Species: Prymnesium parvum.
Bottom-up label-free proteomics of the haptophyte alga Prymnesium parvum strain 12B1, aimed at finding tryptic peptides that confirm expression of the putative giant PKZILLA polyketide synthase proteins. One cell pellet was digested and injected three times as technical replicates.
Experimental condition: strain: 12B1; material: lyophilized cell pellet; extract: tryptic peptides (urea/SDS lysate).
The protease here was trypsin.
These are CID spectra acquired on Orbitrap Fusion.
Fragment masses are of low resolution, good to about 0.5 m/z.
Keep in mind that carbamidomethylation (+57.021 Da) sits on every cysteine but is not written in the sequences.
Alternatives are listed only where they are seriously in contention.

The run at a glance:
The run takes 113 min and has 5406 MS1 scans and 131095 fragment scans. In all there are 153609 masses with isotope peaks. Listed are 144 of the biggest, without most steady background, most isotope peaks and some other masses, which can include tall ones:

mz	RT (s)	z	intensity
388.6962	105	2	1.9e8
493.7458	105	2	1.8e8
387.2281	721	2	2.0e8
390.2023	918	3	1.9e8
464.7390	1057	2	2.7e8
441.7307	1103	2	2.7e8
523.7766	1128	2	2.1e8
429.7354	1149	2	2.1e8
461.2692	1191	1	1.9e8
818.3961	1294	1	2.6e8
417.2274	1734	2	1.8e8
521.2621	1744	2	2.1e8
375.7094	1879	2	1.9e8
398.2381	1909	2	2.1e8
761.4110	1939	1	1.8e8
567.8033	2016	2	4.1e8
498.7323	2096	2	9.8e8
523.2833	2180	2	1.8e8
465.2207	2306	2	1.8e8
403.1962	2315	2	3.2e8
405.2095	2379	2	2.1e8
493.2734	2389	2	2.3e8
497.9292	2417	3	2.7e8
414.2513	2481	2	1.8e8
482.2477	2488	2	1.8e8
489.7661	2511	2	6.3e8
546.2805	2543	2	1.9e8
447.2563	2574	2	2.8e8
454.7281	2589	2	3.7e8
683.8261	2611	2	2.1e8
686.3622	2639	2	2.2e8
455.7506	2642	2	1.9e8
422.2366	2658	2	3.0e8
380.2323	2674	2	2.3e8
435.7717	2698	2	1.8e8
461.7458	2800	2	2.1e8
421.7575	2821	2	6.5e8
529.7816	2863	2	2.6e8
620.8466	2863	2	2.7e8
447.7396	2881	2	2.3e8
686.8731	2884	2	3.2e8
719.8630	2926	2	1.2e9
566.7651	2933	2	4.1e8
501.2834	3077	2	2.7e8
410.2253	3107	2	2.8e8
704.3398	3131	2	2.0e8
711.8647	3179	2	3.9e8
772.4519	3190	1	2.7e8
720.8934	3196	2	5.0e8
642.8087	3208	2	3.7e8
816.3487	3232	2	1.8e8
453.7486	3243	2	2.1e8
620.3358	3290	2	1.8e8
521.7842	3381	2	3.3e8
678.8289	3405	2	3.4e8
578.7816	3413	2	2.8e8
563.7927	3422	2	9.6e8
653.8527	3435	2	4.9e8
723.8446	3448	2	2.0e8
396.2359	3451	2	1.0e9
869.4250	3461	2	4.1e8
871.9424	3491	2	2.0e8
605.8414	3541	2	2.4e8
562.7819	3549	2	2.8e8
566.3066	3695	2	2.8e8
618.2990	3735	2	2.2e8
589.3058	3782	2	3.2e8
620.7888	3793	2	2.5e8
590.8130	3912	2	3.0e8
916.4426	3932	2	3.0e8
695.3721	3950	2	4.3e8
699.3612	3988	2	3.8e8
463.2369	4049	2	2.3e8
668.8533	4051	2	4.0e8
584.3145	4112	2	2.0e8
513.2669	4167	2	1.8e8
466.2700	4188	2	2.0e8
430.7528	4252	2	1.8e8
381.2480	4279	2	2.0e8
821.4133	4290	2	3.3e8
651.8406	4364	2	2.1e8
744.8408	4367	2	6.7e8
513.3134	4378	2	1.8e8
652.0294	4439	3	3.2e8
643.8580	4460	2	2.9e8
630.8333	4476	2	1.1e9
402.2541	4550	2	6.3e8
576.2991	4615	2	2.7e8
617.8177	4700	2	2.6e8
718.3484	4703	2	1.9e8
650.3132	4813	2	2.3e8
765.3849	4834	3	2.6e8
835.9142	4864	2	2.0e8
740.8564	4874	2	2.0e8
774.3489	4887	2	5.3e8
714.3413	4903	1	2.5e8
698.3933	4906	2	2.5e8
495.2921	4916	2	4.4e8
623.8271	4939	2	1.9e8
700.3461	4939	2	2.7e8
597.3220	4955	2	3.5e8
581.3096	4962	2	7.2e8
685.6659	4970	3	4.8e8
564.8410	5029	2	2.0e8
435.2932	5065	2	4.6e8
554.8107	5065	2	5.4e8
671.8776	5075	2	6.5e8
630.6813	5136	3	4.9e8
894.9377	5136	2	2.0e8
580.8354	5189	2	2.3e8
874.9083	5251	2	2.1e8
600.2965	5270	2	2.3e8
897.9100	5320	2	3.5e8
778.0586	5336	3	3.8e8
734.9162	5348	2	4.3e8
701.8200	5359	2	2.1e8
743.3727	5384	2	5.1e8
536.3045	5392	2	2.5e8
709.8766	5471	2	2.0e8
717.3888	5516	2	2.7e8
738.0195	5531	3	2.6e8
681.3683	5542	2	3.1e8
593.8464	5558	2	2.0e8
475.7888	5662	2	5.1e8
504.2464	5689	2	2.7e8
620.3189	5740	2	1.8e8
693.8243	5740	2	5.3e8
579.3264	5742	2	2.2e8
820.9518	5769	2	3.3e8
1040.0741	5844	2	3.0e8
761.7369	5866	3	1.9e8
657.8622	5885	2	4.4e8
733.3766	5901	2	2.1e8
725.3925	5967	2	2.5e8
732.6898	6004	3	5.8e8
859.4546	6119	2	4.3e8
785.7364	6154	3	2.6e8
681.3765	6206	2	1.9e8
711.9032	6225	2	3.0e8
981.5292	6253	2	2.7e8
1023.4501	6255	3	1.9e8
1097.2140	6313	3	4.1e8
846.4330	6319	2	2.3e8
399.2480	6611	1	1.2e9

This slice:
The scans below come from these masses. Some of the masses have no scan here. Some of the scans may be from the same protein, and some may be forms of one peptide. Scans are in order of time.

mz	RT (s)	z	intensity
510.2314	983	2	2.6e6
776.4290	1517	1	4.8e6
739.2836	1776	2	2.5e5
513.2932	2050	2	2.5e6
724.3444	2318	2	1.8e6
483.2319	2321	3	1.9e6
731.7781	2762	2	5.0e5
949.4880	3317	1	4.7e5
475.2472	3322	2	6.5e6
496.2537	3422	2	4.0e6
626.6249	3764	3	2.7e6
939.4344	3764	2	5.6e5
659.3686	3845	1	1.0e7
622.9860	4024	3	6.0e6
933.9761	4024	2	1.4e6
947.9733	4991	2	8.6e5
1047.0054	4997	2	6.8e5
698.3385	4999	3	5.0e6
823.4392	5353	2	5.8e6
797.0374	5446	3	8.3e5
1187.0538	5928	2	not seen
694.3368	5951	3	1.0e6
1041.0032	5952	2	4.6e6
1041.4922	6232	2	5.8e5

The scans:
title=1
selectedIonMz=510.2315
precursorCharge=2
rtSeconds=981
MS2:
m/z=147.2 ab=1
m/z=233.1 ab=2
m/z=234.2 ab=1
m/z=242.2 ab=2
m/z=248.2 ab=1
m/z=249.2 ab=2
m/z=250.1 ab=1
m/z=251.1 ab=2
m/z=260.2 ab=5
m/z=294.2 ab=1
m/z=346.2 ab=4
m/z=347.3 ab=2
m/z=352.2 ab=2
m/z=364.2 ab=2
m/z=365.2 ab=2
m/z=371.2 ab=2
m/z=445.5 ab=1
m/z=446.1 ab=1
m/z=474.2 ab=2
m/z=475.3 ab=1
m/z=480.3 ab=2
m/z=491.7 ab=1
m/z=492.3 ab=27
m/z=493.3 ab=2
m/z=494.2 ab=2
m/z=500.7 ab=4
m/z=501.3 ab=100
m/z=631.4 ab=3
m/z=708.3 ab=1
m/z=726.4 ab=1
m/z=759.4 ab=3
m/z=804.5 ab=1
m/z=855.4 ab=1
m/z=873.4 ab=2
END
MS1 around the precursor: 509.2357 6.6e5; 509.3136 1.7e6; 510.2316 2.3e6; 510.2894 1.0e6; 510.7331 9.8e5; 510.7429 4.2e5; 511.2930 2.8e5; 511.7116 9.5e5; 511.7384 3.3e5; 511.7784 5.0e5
Top candidate: EMQHEAFK (confident, 99%)
Protein: GS catalytic domain-containing protein (AB1Y20_016737, A0AB34IBY2)
Peak annotations: 294.2 y2+, 365.2 y3+, 631.4 y5+, 759.4 y6+, 726.4 b6+, 371.2 b3-H2O+, 501.3 p-H2O++

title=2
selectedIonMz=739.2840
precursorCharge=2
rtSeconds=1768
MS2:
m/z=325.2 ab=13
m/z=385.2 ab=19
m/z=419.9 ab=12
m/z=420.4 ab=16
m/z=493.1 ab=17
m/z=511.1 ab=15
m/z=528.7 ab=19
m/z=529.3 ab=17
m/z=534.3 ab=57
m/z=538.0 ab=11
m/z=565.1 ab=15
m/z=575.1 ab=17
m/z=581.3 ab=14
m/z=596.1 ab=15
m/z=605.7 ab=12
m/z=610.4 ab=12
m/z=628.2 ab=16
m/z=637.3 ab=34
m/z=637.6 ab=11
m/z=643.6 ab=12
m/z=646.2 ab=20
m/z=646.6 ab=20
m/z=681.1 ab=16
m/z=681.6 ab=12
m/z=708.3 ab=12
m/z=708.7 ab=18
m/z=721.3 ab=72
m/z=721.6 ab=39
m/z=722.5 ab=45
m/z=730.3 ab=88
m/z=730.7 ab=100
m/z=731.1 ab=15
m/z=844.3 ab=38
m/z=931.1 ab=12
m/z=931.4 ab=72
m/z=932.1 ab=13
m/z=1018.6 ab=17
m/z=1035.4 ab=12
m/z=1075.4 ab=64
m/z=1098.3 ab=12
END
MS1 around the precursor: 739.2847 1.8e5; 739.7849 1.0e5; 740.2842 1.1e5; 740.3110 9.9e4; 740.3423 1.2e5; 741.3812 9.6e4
Top candidate: GETDGSSYM(ox)NGGMR (confident, 99%)
Protein: GS catalytic domain-containing protein (AB1Y20_016737, A0AB34IBY2)
Peak annotations: 420.4 y4+, 534.3 y5+, 681.1 y6+, 844.3 y7+, 931.4 y8+, 1018.6 y9+, 1075.4 y10+, 596.1 y11++, 646.6 y12++, 385.2 b4-H2O+, 529.3 b6-H2O+, 1098.3 b11-NH3+, 730.7 p-H2O++

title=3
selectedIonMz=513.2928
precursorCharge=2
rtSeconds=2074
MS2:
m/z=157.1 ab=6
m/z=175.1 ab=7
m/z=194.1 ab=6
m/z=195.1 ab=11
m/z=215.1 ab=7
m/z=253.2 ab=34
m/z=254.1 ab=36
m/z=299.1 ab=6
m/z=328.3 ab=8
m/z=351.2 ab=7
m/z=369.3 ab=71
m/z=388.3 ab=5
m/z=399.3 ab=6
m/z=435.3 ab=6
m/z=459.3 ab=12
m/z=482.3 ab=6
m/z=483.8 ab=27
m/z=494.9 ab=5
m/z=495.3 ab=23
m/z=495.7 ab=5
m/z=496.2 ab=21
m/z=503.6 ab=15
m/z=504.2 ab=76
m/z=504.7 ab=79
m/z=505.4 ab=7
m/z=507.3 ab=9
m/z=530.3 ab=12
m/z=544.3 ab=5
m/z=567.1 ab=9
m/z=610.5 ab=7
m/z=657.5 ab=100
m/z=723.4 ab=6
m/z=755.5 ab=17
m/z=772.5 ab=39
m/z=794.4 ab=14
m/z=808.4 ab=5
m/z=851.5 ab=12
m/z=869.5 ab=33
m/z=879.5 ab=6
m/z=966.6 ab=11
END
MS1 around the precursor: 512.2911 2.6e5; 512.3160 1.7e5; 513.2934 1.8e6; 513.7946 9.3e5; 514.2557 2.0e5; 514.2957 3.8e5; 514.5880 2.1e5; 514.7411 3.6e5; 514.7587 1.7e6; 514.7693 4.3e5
Top candidate: RPDLQLAGR (confident, 99%)
Protein: GS catalytic domain-containing protein (AB1Y20_016737, A0AB34IBY2)
Peak annotations: 175.1 y1+, 544.3 y5+, 657.5 y6+, 772.5 y7+, 869.5 y8+, 435.3 y8++, 254.1 b2+, 369.3 b3+, 482.3 b4+, 610.5 b5+, 723.4 b6+, 794.4 b7+, 851.5 b8+, 157.1 y1-H2O+, 215.1 y2-NH3+, 399.3 y4-NH3+, 755.5 y7-NH3+, 351.2 b3-H2O+, 504.7 p-H2O++

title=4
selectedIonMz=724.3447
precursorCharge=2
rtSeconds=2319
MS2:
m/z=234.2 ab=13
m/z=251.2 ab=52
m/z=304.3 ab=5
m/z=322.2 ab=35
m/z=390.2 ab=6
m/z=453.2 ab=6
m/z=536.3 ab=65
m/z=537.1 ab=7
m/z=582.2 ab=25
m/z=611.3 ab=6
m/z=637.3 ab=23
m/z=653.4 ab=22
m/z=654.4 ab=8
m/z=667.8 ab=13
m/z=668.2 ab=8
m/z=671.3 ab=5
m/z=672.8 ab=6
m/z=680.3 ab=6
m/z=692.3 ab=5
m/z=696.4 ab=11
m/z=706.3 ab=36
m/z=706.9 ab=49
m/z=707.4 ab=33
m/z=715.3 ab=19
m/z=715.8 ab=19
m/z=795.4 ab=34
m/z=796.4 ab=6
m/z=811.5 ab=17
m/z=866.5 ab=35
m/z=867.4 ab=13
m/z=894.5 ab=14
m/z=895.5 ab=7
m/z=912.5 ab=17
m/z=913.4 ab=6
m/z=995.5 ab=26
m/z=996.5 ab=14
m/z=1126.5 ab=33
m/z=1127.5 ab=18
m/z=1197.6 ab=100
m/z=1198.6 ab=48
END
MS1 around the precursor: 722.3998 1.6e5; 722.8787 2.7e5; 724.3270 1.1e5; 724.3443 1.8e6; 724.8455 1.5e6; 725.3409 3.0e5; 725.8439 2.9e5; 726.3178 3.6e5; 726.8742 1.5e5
Top candidate: LHAMEAASTPYEK (confident, 99%)
Protein: GS catalytic domain-containing protein (AB1Y20_016737, A0AB34IBY2)
Peak annotations: 536.3 y4+, 637.3 y5+, 795.4 y7+, 866.5 y8+, 995.5 y9+, 1126.5 y10+, 1197.6 y11+, 667.8 y12++, 251.2 b2+, 322.2 b3+, 453.2 b4+, 582.2 b5+, 653.4 b6+, 811.5 b8+, 912.5 b9+, 304.3 b3-H2O+, 706.3 b7-H2O+, 894.5 b9-H2O+, 696.4 a7+, 715.3 p-H2O++, 537.1 y4+ M+1, 654.4 b6+ M+1, 796.4 y7+ M+1, 867.4 y8+ M+1, 913.4 b9+ M+1, 996.5 y9+ M+1, 1127.5 y10+ M+1, 1198.6 y11+ M+1

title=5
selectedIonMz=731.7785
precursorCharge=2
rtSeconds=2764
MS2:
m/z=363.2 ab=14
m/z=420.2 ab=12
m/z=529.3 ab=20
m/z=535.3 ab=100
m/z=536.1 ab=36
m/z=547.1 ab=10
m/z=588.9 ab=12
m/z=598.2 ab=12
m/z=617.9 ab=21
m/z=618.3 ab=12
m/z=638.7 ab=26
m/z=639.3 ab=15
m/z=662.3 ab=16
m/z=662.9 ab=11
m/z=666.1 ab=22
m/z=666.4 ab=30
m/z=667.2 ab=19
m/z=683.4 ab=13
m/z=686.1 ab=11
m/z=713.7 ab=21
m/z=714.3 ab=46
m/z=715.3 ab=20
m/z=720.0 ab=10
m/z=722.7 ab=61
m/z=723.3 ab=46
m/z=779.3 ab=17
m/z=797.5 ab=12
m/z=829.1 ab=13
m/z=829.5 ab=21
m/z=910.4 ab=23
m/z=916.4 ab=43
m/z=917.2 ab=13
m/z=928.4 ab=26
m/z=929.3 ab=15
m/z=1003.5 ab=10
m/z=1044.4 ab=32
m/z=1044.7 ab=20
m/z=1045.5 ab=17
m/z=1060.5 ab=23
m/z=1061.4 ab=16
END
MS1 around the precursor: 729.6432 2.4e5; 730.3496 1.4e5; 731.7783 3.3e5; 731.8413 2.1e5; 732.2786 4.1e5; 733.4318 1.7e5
Relative to scan 2, the neutral mass is about 15.01 Da lighter. Recurring here: scan 2's y4+. Shifted by that mass: that scan's y6+ to 666.4, y7+ to 829.5, y8+ to 916.4, y9+ to 1003.5, y10+ to 1060.5.
Top candidate: GETDGSSYMN(deam)GGMR (confident, 98%)
Protein: GS catalytic domain-containing protein (AB1Y20_016737, A0AB34IBY2)
Peak annotations: 363.2 y3+, 420.2 y4+, 535.3 y5+, 666.4 y6+, 829.5 y7+, 916.4 y8+, 1003.5 y9+, 1060.5 y10+, 547.1 b6+, 797.5 b8+, 928.4 b9+, 529.3 b6-H2O+, 779.3 b8-H2O+, 910.4 b9-H2O+, 722.7 p-H2O++, 536.1 y5+ M+1, 917.2 y8+ M+1, 929.3 b9+ M+1, 1061.4 y10+ M+1

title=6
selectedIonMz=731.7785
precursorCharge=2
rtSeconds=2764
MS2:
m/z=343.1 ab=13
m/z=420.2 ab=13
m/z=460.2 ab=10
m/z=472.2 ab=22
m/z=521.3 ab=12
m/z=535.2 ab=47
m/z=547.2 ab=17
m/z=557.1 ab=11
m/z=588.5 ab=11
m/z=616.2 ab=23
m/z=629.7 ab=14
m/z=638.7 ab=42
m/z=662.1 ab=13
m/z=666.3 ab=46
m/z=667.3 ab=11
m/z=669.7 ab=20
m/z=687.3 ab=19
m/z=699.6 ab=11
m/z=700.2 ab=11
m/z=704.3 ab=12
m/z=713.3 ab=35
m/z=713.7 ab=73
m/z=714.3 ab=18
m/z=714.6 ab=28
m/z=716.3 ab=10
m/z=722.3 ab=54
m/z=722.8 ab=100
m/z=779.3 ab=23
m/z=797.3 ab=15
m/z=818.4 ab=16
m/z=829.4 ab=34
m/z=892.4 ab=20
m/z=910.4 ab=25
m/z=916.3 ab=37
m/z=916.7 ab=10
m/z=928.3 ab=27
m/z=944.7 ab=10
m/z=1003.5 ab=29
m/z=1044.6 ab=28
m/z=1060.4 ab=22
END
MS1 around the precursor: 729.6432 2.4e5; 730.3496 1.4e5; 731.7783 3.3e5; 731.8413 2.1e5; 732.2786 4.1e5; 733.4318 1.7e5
Same precursor as scan 5 and at about the same time. The peaks in common include scan 5's b9+, y4+, y5+, y6+, y7+, y8+, y9+ and y10+.
Top candidate: GETDGSSYMN(deam)GGMR (confident, 98%)
Protein: GS catalytic domain-containing protein (AB1Y20_016737, A0AB34IBY2)
Peak annotations: 420.2 y4+, 535.2 y5+, 666.3 y6+, 829.4 y7+, 916.3 y8+, 1003.5 y9+, 1060.4 y10+, 588.5 y11++, 638.7 y12++, 460.2 b5+, 547.2 b6+, 797.3 b8+, 928.3 b9+, 616.2 b7-H2O+, 779.3 b8-H2O+, 910.4 b9-H2O+, 722.8 p-H2O++, 667.3 y6+ M+1

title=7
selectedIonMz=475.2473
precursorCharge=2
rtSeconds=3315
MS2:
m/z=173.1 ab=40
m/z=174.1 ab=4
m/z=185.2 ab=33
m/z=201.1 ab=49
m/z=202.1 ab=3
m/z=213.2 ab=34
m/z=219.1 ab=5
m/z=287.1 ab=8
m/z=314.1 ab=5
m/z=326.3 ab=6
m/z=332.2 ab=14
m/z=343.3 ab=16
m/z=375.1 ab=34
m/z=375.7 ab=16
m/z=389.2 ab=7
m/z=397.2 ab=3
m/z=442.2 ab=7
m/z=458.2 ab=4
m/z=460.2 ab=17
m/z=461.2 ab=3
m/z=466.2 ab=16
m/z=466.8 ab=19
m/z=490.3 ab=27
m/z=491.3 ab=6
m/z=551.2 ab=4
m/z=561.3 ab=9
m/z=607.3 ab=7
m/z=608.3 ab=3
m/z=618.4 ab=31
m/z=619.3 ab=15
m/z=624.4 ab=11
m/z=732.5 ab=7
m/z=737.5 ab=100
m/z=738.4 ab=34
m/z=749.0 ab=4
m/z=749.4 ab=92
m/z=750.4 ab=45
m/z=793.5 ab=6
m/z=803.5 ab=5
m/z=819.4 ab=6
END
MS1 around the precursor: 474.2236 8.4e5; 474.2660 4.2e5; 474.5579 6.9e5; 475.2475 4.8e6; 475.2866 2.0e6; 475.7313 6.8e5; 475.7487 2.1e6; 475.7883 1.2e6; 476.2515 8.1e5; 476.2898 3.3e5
Top candidate: TVMGAFPAR (confident, 99%)
Protein: GS catalytic domain-containing protein (AB1Y20_016737, A0AB34IBY2)
Peak annotations: 343.3 y3+, 490.3 y4+, 561.3 y5+, 618.4 y6+, 749.4 y7+, 375.1 y7++, 201.1 b2+, 332.2 b3+, 389.2 b4+, 460.2 b5+, 607.3 b6+, 326.3 y3-NH3+, 314.1 b3-H2O+, 442.2 b5-H2O+, 173.1 a2+, 466.2 p-H2O++, 461.2 b5+ M+1, 491.3 y4+ M+1, 608.3 b6+ M+1, 619.3 y6+ M+1, 750.4 y7+ M+1

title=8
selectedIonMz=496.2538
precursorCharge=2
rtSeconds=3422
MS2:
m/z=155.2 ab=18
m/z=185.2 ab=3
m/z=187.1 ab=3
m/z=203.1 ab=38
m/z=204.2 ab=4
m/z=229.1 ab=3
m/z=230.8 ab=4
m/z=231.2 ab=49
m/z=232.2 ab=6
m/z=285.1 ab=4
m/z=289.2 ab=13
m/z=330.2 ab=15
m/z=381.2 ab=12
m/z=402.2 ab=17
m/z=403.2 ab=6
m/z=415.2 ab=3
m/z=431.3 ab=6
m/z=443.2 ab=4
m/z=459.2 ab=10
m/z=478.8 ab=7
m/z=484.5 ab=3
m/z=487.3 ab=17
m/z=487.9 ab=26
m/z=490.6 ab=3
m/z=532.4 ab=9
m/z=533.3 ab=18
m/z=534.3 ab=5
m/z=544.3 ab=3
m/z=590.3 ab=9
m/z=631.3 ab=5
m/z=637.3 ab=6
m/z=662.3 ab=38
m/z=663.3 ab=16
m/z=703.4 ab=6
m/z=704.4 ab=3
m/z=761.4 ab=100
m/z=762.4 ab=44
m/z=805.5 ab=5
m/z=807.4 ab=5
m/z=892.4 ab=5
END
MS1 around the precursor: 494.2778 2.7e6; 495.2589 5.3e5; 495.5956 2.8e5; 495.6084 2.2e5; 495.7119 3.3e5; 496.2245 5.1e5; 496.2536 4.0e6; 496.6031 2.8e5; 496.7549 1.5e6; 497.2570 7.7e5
Top candidate: VMVEMINR (confident, 99%)
Protein: GS catalytic domain-containing protein (AB1Y20_016737, A0AB34IBY2)
Peak annotations: 289.2 y2+, 402.2 y3+, 533.3 y4+, 662.3 y5+, 761.4 y6+, 381.2 y6++, 892.4 y7+, 231.2 b2+, 330.2 b3+, 459.2 b4+, 590.3 b5+, 703.4 b6+, 203.1 a2+, 431.3 a4+, 487.3 p-H2O++, 403.2 y3+ M+1, 534.3 y4+ M+1, 663.3 y5+ M+1, 704.4 b6+ M+1, 762.4 y6+ M+1

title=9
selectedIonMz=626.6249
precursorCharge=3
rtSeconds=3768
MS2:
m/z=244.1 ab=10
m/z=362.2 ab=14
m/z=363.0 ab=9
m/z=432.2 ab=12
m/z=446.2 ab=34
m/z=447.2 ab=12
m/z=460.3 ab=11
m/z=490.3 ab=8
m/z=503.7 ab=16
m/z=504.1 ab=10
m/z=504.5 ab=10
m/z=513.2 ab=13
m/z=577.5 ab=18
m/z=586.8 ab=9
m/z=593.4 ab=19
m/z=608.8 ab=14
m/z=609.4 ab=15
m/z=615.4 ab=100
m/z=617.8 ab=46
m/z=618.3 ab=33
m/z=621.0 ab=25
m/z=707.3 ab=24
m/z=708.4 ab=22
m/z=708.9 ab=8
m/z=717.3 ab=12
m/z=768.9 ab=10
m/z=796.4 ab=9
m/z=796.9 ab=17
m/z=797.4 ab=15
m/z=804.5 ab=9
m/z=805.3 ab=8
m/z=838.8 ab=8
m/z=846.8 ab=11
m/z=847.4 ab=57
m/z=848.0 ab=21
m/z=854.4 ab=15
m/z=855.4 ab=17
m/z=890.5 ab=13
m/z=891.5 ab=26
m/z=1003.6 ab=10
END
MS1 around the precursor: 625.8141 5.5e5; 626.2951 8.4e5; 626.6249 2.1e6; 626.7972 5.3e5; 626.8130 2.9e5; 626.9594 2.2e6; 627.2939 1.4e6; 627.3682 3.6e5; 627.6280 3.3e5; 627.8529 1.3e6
Top candidate: GQTGQVHNAMFNFGANGK (fairly confident, 90%)
Protein: GS catalytic domain-containing protein (AB1Y20_016737, A0AB34IBY2)
Peak annotations: 446.2 y5+, 593.4 y6+, 707.3 y7+, 854.4 y8+, 796.4 y15++, 846.8 y16++, 838.8 y16-NH3++, 503.7 b10-H2O++

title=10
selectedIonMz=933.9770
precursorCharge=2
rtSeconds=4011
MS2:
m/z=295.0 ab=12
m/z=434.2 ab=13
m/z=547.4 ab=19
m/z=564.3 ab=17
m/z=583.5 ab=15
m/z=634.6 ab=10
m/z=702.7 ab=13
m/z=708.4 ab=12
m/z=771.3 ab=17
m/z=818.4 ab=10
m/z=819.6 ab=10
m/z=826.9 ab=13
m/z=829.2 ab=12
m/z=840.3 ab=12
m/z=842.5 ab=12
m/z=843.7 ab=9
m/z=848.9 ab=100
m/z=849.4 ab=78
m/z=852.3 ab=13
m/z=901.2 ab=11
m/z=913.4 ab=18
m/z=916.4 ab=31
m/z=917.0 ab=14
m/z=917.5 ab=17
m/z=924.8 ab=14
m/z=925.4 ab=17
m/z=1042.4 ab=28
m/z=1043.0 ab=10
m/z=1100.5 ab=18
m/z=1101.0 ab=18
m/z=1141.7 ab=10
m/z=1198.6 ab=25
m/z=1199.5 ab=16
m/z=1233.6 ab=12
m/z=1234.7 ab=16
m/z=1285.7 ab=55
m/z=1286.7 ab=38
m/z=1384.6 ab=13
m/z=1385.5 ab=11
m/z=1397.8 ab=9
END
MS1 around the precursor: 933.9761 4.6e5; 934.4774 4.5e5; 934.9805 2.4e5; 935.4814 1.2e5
Top candidate: GLPNTVSGVEAAHSLSAEK (confident, 99%)
Protein: GS catalytic domain-containing protein (AB1Y20_016737, A0AB34IBY2)
Peak annotations: 434.2 y4+, 547.4 y5+, 771.3 y7+, 842.5 y8+, 913.4 y9+, 1042.4 y10+, 1141.7 y11+, 1198.6 y12+, 1285.7 y13+, 1384.6 y14+, 848.9 y17++, 1233.6 b13+, 564.3 b6-H2O+, 708.4 b8-H2O+, 634.6 y13-H2O++ or y6+, 924.8 p-H2O++, 1199.5 y12+ M+1, 1286.7 y13+ M+1, 1385.5 y14+ M+1

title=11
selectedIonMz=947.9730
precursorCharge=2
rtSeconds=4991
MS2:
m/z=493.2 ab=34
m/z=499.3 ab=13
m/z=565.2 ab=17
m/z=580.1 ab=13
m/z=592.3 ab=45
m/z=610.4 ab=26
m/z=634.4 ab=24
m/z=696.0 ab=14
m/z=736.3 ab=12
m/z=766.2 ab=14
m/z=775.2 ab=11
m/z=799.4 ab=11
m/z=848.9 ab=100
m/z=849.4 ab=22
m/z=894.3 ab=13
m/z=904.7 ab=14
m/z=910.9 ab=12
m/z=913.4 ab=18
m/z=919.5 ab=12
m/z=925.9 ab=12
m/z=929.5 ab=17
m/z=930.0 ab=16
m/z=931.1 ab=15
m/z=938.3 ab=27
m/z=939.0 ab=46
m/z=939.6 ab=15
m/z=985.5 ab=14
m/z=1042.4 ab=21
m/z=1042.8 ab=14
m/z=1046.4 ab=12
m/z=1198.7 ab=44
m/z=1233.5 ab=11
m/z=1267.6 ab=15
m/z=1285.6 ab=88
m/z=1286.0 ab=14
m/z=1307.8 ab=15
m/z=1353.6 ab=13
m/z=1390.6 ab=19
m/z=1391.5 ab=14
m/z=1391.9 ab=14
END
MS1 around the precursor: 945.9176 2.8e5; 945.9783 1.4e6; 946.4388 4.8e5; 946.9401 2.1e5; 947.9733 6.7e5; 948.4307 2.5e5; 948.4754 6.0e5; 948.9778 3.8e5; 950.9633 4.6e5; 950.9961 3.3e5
Top candidate: (fo)-GLPNTVSGVEAAHSLSAEK (doubtful, 30%)
Protein: GS catalytic domain-containing protein (AB1Y20_016737, A0AB34IBY2), if the peptide is right
Peak annotations: 634.4 y6+, 913.4 y9+, 1042.4 y10+, 1198.7 y12+, 1285.6 y13+, 848.9 y17++, 610.4 b6+, 493.2 b5-H2O+, 592.3 b6-H2O+, 736.3 b8-H2O+, 939.0 p-H2O++

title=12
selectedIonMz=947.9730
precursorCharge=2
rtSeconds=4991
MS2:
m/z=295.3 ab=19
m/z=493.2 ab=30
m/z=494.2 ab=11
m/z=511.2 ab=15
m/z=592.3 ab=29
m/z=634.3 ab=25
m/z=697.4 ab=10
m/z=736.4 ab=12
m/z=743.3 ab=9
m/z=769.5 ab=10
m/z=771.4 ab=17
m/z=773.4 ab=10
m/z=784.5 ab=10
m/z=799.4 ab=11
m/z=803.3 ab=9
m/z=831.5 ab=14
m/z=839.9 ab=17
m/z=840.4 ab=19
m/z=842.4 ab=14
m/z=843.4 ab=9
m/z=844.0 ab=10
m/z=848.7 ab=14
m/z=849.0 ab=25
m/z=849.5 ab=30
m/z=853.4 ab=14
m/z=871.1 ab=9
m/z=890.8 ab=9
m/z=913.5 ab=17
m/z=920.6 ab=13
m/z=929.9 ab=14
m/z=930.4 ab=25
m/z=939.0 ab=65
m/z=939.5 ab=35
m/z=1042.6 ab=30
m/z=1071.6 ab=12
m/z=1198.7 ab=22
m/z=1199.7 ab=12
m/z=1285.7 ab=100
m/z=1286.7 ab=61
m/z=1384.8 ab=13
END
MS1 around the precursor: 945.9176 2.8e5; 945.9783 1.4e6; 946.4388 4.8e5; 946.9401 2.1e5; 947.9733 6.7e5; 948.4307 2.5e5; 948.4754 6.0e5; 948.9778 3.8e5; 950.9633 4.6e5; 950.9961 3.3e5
Compared with scan 10, this peptide measures about 27.99 Da heavier. Shared peaks include that scan's y7+, y8+, y9+, y10+, y12+, y13+, y14+ and y17++.
Top candidate: (fo)-GLPNTVSGVEAAHSLSAEK (leaning, 80%)
Protein: GS catalytic domain-containing protein (AB1Y20_016737, A0AB34IBY2), if the peptide is right
Peak annotations: 634.3 y6+, 771.4 y7+, 842.4 y8+, 913.5 y9+, 1042.6 y10+, 1198.7 y12+, 1285.7 y13+, 1384.8 y14+, 743.3 y15++, 849.0 y17++, 511.2 b5+, 697.4 b7+, 853.4 b9+, 839.9 y17-H2O++, 493.2 b5-H2O+, 592.3 b6-H2O+, 736.4 b8-H2O+, 939.0 p-H2O++, 843.4 y8+ M+1, 1199.7 y12+ M+1, 1286.7 y13+ M+1

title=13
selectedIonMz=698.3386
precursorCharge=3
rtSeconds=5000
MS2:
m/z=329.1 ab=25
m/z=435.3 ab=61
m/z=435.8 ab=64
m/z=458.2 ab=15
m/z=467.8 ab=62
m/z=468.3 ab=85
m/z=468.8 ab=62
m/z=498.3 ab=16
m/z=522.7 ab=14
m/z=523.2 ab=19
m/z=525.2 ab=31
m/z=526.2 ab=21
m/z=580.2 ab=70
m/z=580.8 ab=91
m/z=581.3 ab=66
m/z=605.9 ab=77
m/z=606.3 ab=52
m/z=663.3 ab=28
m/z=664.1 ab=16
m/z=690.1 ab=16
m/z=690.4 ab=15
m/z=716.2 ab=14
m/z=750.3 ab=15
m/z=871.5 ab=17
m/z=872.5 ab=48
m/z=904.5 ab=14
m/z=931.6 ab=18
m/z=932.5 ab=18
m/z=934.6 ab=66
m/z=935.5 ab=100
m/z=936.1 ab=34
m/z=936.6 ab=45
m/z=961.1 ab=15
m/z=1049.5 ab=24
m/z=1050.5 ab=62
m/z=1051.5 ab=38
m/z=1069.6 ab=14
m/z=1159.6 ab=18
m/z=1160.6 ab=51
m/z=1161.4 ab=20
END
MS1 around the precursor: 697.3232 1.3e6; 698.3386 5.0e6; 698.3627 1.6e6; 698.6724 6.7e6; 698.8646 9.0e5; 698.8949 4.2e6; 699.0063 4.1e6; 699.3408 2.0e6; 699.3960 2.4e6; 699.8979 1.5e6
Top candidate: ATHTAGGYTALDPSSPMFIR (fairly confident, 90%)
Protein: GS catalytic domain-containing protein (AB1Y20_016737, A0AB34IBY2)
Peak annotations: 435.3 y3+, 663.3 y5+, 750.3 y6+, 934.6 y8+, 467.8 y8++, 1049.5 y9+, 961.1 y18++, 931.6 b10+, 523.2 b11++, 1159.6 b12+, 580.2 b12++, 716.2 b15++

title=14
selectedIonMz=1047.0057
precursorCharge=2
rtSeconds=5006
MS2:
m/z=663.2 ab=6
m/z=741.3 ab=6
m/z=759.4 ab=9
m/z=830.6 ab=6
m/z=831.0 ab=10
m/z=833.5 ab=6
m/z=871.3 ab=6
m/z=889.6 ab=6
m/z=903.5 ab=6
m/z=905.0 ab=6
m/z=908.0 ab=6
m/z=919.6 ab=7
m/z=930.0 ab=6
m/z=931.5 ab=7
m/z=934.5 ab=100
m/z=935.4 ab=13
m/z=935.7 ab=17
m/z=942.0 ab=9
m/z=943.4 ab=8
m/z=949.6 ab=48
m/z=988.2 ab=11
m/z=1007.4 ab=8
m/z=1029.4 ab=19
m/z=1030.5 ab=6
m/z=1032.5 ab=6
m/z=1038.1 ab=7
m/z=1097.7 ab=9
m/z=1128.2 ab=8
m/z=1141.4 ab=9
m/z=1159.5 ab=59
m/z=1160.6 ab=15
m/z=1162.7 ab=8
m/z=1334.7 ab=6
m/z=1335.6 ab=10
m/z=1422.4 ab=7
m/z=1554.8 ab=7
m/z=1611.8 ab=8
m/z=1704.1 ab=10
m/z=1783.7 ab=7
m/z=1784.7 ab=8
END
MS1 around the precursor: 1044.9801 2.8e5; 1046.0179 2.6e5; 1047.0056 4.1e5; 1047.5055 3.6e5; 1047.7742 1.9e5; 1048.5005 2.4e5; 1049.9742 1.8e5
The same neutral mass as scan 13, at another charge and at about the same time. Shared peaks include that scan's b10+, b12+ and y8+.
Top candidate: ATHTAGGYTALDPSSPMFIR (fairly confident, 90%)
Protein: GS catalytic domain-containing protein (AB1Y20_016737, A0AB34IBY2)
Peak annotations: 934.5 y8+, 1162.7 y10+, 1334.7 y12+, 1554.8 y14+, 1611.8 y15+, 1783.7 y17+, 759.4 b8+, 931.5 b10+, 1159.5 b12+, 1032.5 y9-NH3+, 741.3 b8-H2O+, 1038.1 p-H2O++, 935.4 y8+ M+1, 1160.6 b12+ M+1, 1784.7 y17+ M+1

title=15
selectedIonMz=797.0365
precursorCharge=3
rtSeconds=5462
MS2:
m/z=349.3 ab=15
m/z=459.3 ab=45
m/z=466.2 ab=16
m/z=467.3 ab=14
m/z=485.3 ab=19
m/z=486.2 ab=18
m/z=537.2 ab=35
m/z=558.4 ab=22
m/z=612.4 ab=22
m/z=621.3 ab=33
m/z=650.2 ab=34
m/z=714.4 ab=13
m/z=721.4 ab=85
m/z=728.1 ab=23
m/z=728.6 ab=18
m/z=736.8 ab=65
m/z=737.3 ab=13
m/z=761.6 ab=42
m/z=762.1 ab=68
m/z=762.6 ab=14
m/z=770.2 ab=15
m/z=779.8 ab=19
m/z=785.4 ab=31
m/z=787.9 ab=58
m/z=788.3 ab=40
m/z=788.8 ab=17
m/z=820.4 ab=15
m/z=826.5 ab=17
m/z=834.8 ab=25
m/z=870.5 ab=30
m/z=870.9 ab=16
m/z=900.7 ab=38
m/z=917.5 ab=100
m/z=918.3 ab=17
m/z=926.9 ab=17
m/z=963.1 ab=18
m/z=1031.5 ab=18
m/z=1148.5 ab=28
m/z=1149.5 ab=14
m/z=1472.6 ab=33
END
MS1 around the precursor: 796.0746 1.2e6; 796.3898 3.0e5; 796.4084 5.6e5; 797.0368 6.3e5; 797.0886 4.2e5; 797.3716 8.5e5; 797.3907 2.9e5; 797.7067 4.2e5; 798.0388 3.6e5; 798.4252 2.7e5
Top candidate: GQELSDHYM(ox)APLNPVALACMR (fairly confident, 90%)
Protein: GS catalytic domain-containing protein (AB1Y20_016737, A0AB34IBY2)
Peak annotations: 466.2 y3+, 537.2 y4+, 650.2 y5+, 721.4 y6+, 820.4 y7+, 917.5 y8+, 459.3 y8++, 1031.5 y9+, 621.3 y11++, 1148.5 b10+, 1472.6 b13+, 736.8 b13++, 785.4 b14++, 834.8 b15++, 870.5 b16++, 926.9 b17++, 728.1 b13-H2O++, 918.3 y8+ M+1, 1149.5 b10+ M+1

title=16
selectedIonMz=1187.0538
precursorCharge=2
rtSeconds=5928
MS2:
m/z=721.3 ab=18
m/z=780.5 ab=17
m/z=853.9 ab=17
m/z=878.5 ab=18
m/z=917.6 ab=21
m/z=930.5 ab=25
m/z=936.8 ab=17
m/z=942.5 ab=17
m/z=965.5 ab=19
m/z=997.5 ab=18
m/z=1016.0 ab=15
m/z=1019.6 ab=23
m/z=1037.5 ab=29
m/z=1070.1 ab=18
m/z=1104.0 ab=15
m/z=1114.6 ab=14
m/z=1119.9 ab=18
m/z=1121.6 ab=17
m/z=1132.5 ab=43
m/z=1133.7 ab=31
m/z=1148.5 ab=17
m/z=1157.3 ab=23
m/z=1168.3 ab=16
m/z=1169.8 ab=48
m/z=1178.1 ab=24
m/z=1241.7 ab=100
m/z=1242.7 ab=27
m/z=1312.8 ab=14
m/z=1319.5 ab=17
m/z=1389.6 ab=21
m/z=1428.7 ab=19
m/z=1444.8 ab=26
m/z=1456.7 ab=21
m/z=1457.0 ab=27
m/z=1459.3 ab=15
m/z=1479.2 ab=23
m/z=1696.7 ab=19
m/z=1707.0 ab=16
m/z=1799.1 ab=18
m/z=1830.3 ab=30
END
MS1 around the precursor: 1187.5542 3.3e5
Compared with scan 15, the neutral mass is about 15.99 Da lighter. Recurring here: that scan's y6+ and y8+. Shifted by that mass: that scan's b10+ to 1132.5, b13+ to 1456.7.
Top candidate: GQELSDHYMAPLNPVALACMR (fairly confident, 90%)
Protein: GS catalytic domain-containing protein (AB1Y20_016737, A0AB34IBY2)
Peak annotations: 721.3 y6+, 917.6 y8+, 1241.7 y11+, 1312.8 y12+, 930.5 b8+, 1132.5 b10+, 1456.7 b13+, 1114.6 b10-H2O+, 1428.7 a13+, 1178.1 p-H2O++, 1133.7 b10+ M+1, 1242.7 y11+ M+1

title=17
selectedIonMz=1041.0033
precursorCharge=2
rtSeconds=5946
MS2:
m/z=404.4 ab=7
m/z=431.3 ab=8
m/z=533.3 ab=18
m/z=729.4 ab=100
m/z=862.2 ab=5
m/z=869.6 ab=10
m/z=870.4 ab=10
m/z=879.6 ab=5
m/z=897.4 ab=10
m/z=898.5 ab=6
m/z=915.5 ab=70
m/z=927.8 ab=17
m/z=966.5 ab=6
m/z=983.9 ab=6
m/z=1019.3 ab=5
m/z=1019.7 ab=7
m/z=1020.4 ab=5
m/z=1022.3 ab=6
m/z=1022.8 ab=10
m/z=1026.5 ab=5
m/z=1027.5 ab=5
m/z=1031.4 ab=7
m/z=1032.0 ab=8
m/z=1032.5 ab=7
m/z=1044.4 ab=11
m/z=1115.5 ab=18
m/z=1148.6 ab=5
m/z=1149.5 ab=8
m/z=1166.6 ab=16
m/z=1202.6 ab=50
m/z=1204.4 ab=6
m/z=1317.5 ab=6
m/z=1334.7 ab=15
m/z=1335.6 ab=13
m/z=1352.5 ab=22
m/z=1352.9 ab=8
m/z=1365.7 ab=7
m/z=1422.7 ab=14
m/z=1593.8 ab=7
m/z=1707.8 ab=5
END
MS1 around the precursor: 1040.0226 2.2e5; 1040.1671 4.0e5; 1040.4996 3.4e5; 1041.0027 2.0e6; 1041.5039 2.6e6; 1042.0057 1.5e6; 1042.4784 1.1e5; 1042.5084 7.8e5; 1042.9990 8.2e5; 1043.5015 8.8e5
Top candidate: IIFNGNGYSAEWPVEAASR (confident, 99%)
Protein: GS catalytic domain-containing protein (AB1Y20_016737, A0AB34IBY2)
Peak annotations: 404.4 y4+, 533.3 y5+, 729.4 y7+, 915.5 y8+, 1044.4 y9+, 1115.5 y10+, 1202.6 y11+, 1365.7 y12+, 1422.7 y13+, 1593.8 y15+, 1707.8 y16+, 927.8 y17++, 879.6 b8+, 966.5 b9+, 1166.6 b11+, 1352.5 b12+, 897.4 y8-H2O+, 1026.5 y9-H2O+, 1019.7 b10-H2O+, 1148.6 b11-H2O+, 1149.5 b11-NH3+, 1334.7 b12-H2O+, 1032.0 p-H2O++

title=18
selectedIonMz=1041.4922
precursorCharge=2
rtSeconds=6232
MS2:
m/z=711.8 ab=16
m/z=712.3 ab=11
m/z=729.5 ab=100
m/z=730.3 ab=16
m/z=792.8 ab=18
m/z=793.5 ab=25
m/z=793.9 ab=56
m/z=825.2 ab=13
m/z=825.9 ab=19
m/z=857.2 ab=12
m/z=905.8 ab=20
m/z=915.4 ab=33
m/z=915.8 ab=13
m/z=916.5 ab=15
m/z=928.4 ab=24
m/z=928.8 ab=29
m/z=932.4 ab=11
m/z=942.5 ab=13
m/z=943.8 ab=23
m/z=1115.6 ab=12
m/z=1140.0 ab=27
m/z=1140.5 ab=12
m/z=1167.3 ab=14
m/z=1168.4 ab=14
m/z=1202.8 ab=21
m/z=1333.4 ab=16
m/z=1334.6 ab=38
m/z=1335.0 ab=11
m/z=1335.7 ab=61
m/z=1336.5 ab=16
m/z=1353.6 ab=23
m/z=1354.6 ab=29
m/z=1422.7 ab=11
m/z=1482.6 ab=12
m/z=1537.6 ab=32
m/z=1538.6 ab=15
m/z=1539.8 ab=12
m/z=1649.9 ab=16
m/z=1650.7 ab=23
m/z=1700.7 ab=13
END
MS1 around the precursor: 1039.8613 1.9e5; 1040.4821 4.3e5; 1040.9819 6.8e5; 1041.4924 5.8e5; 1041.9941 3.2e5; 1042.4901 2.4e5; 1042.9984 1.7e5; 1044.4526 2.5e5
Compared with scan 17, this peptide measures about 0.98 Da heavier. The peaks in common include scan 17's y7+, y8+, y10+, y11+ and y13+.
Top candidate: IIFNGN(deam)GYSAEWPVEAASR (leaning, 70%) / IIFN(deam)GNGYSAEWPVEAASR (doubtful, 20%)
Localization is not certain.
Protein: GS catalytic domain-containing protein (AB1Y20_016737, A0AB34IBY2)
Peak annotations, taking the likeliest candidate: 729.5 y7+, 915.4 y8+, 1115.6 y10+, 1202.8 y11+, 1422.7 y13+, 711.8 y13++, 1537.6 y14+, 928.4 y17++, 1167.3 b11+, 1353.6 b12+, 1335.7 b12-H2O+, 1650.7 a15+, 730.3 y7+ M+1, 1538.6 y14+ M+1

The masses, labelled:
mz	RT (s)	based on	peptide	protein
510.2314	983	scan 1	EMQHEAFK	GS catalytic domain-containing protein (A0AB34IBY2)
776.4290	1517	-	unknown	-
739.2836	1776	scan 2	GETDGSSYM(ox)NGGMR	GS catalytic domain-containing protein (A0AB34IBY2)
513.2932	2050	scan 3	RPDLQLAGR	GS catalytic domain-containing protein (A0AB34IBY2)
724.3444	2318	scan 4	LHAMEAASTPYEK	GS catalytic domain-containing protein (A0AB34IBY2)
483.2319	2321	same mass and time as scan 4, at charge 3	LHAMEAASTPYEK	GS catalytic domain-containing protein (A0AB34IBY2)
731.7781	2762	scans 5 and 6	GETDGSSYMN(deam)GGMR	GS catalytic domain-containing protein (A0AB34IBY2)
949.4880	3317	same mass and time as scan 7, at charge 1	TVMGAFPAR	GS catalytic domain-containing protein (A0AB34IBY2)
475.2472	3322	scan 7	TVMGAFPAR	GS catalytic domain-containing protein (A0AB34IBY2)
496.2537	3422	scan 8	VMVEMINR	GS catalytic domain-containing protein (A0AB34IBY2)
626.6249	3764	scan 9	GQTGQVHNAMFNFGANGK	GS catalytic domain-containing protein (A0AB34IBY2)
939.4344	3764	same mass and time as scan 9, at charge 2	GQTGQVHNAMFNFGANGK	GS catalytic domain-containing protein (A0AB34IBY2)
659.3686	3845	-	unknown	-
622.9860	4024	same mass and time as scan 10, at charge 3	GLPNTVSGVEAAHSLSAEK	GS catalytic domain-containing protein (A0AB34IBY2)
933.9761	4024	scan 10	GLPNTVSGVEAAHSLSAEK	GS catalytic domain-containing protein (A0AB34IBY2)
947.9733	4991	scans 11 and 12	(fo)-GLPNTVSGVEAAHSLSAEK (uncertain)	GS catalytic domain-containing protein (A0AB34IBY2), if the peptide is right
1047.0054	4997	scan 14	ATHTAGGYTALDPSSPMFIR	GS catalytic domain-containing protein (A0AB34IBY2)
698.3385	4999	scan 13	ATHTAGGYTALDPSSPMFIR	GS catalytic domain-containing protein (A0AB34IBY2)
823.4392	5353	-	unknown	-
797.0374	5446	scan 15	GQELSDHYM(ox)APLNPVALACMR	GS catalytic domain-containing protein (A0AB34IBY2)
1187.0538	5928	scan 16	GQELSDHYMAPLNPVALACMR	GS catalytic domain-containing protein (A0AB34IBY2)
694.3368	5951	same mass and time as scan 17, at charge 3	IIFNGNGYSAEWPVEAASR	GS catalytic domain-containing protein (A0AB34IBY2)
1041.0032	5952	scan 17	IIFNGNGYSAEWPVEAASR	GS catalytic domain-containing protein (A0AB34IBY2)
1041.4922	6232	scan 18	IIFNGN(deam)GYSAEWPVEAASR (site uncertain)	GS catalytic domain-containing protein (A0AB34IBY2)

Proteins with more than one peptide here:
- Scans 1, 2, 3, 4, 5, 6, 7, 8, 9, 10, 13, 14, 15, 16, 17 and 18: 11 peptides of GS catalytic domain-containing protein (AB1Y20_016737, A0AB34IBY2). These scans cover residues 134-151, 164-197, 267-313, 565-602, 639-646 and 676-688 of its 743 residues. Scans 11 and 12 may belong here too.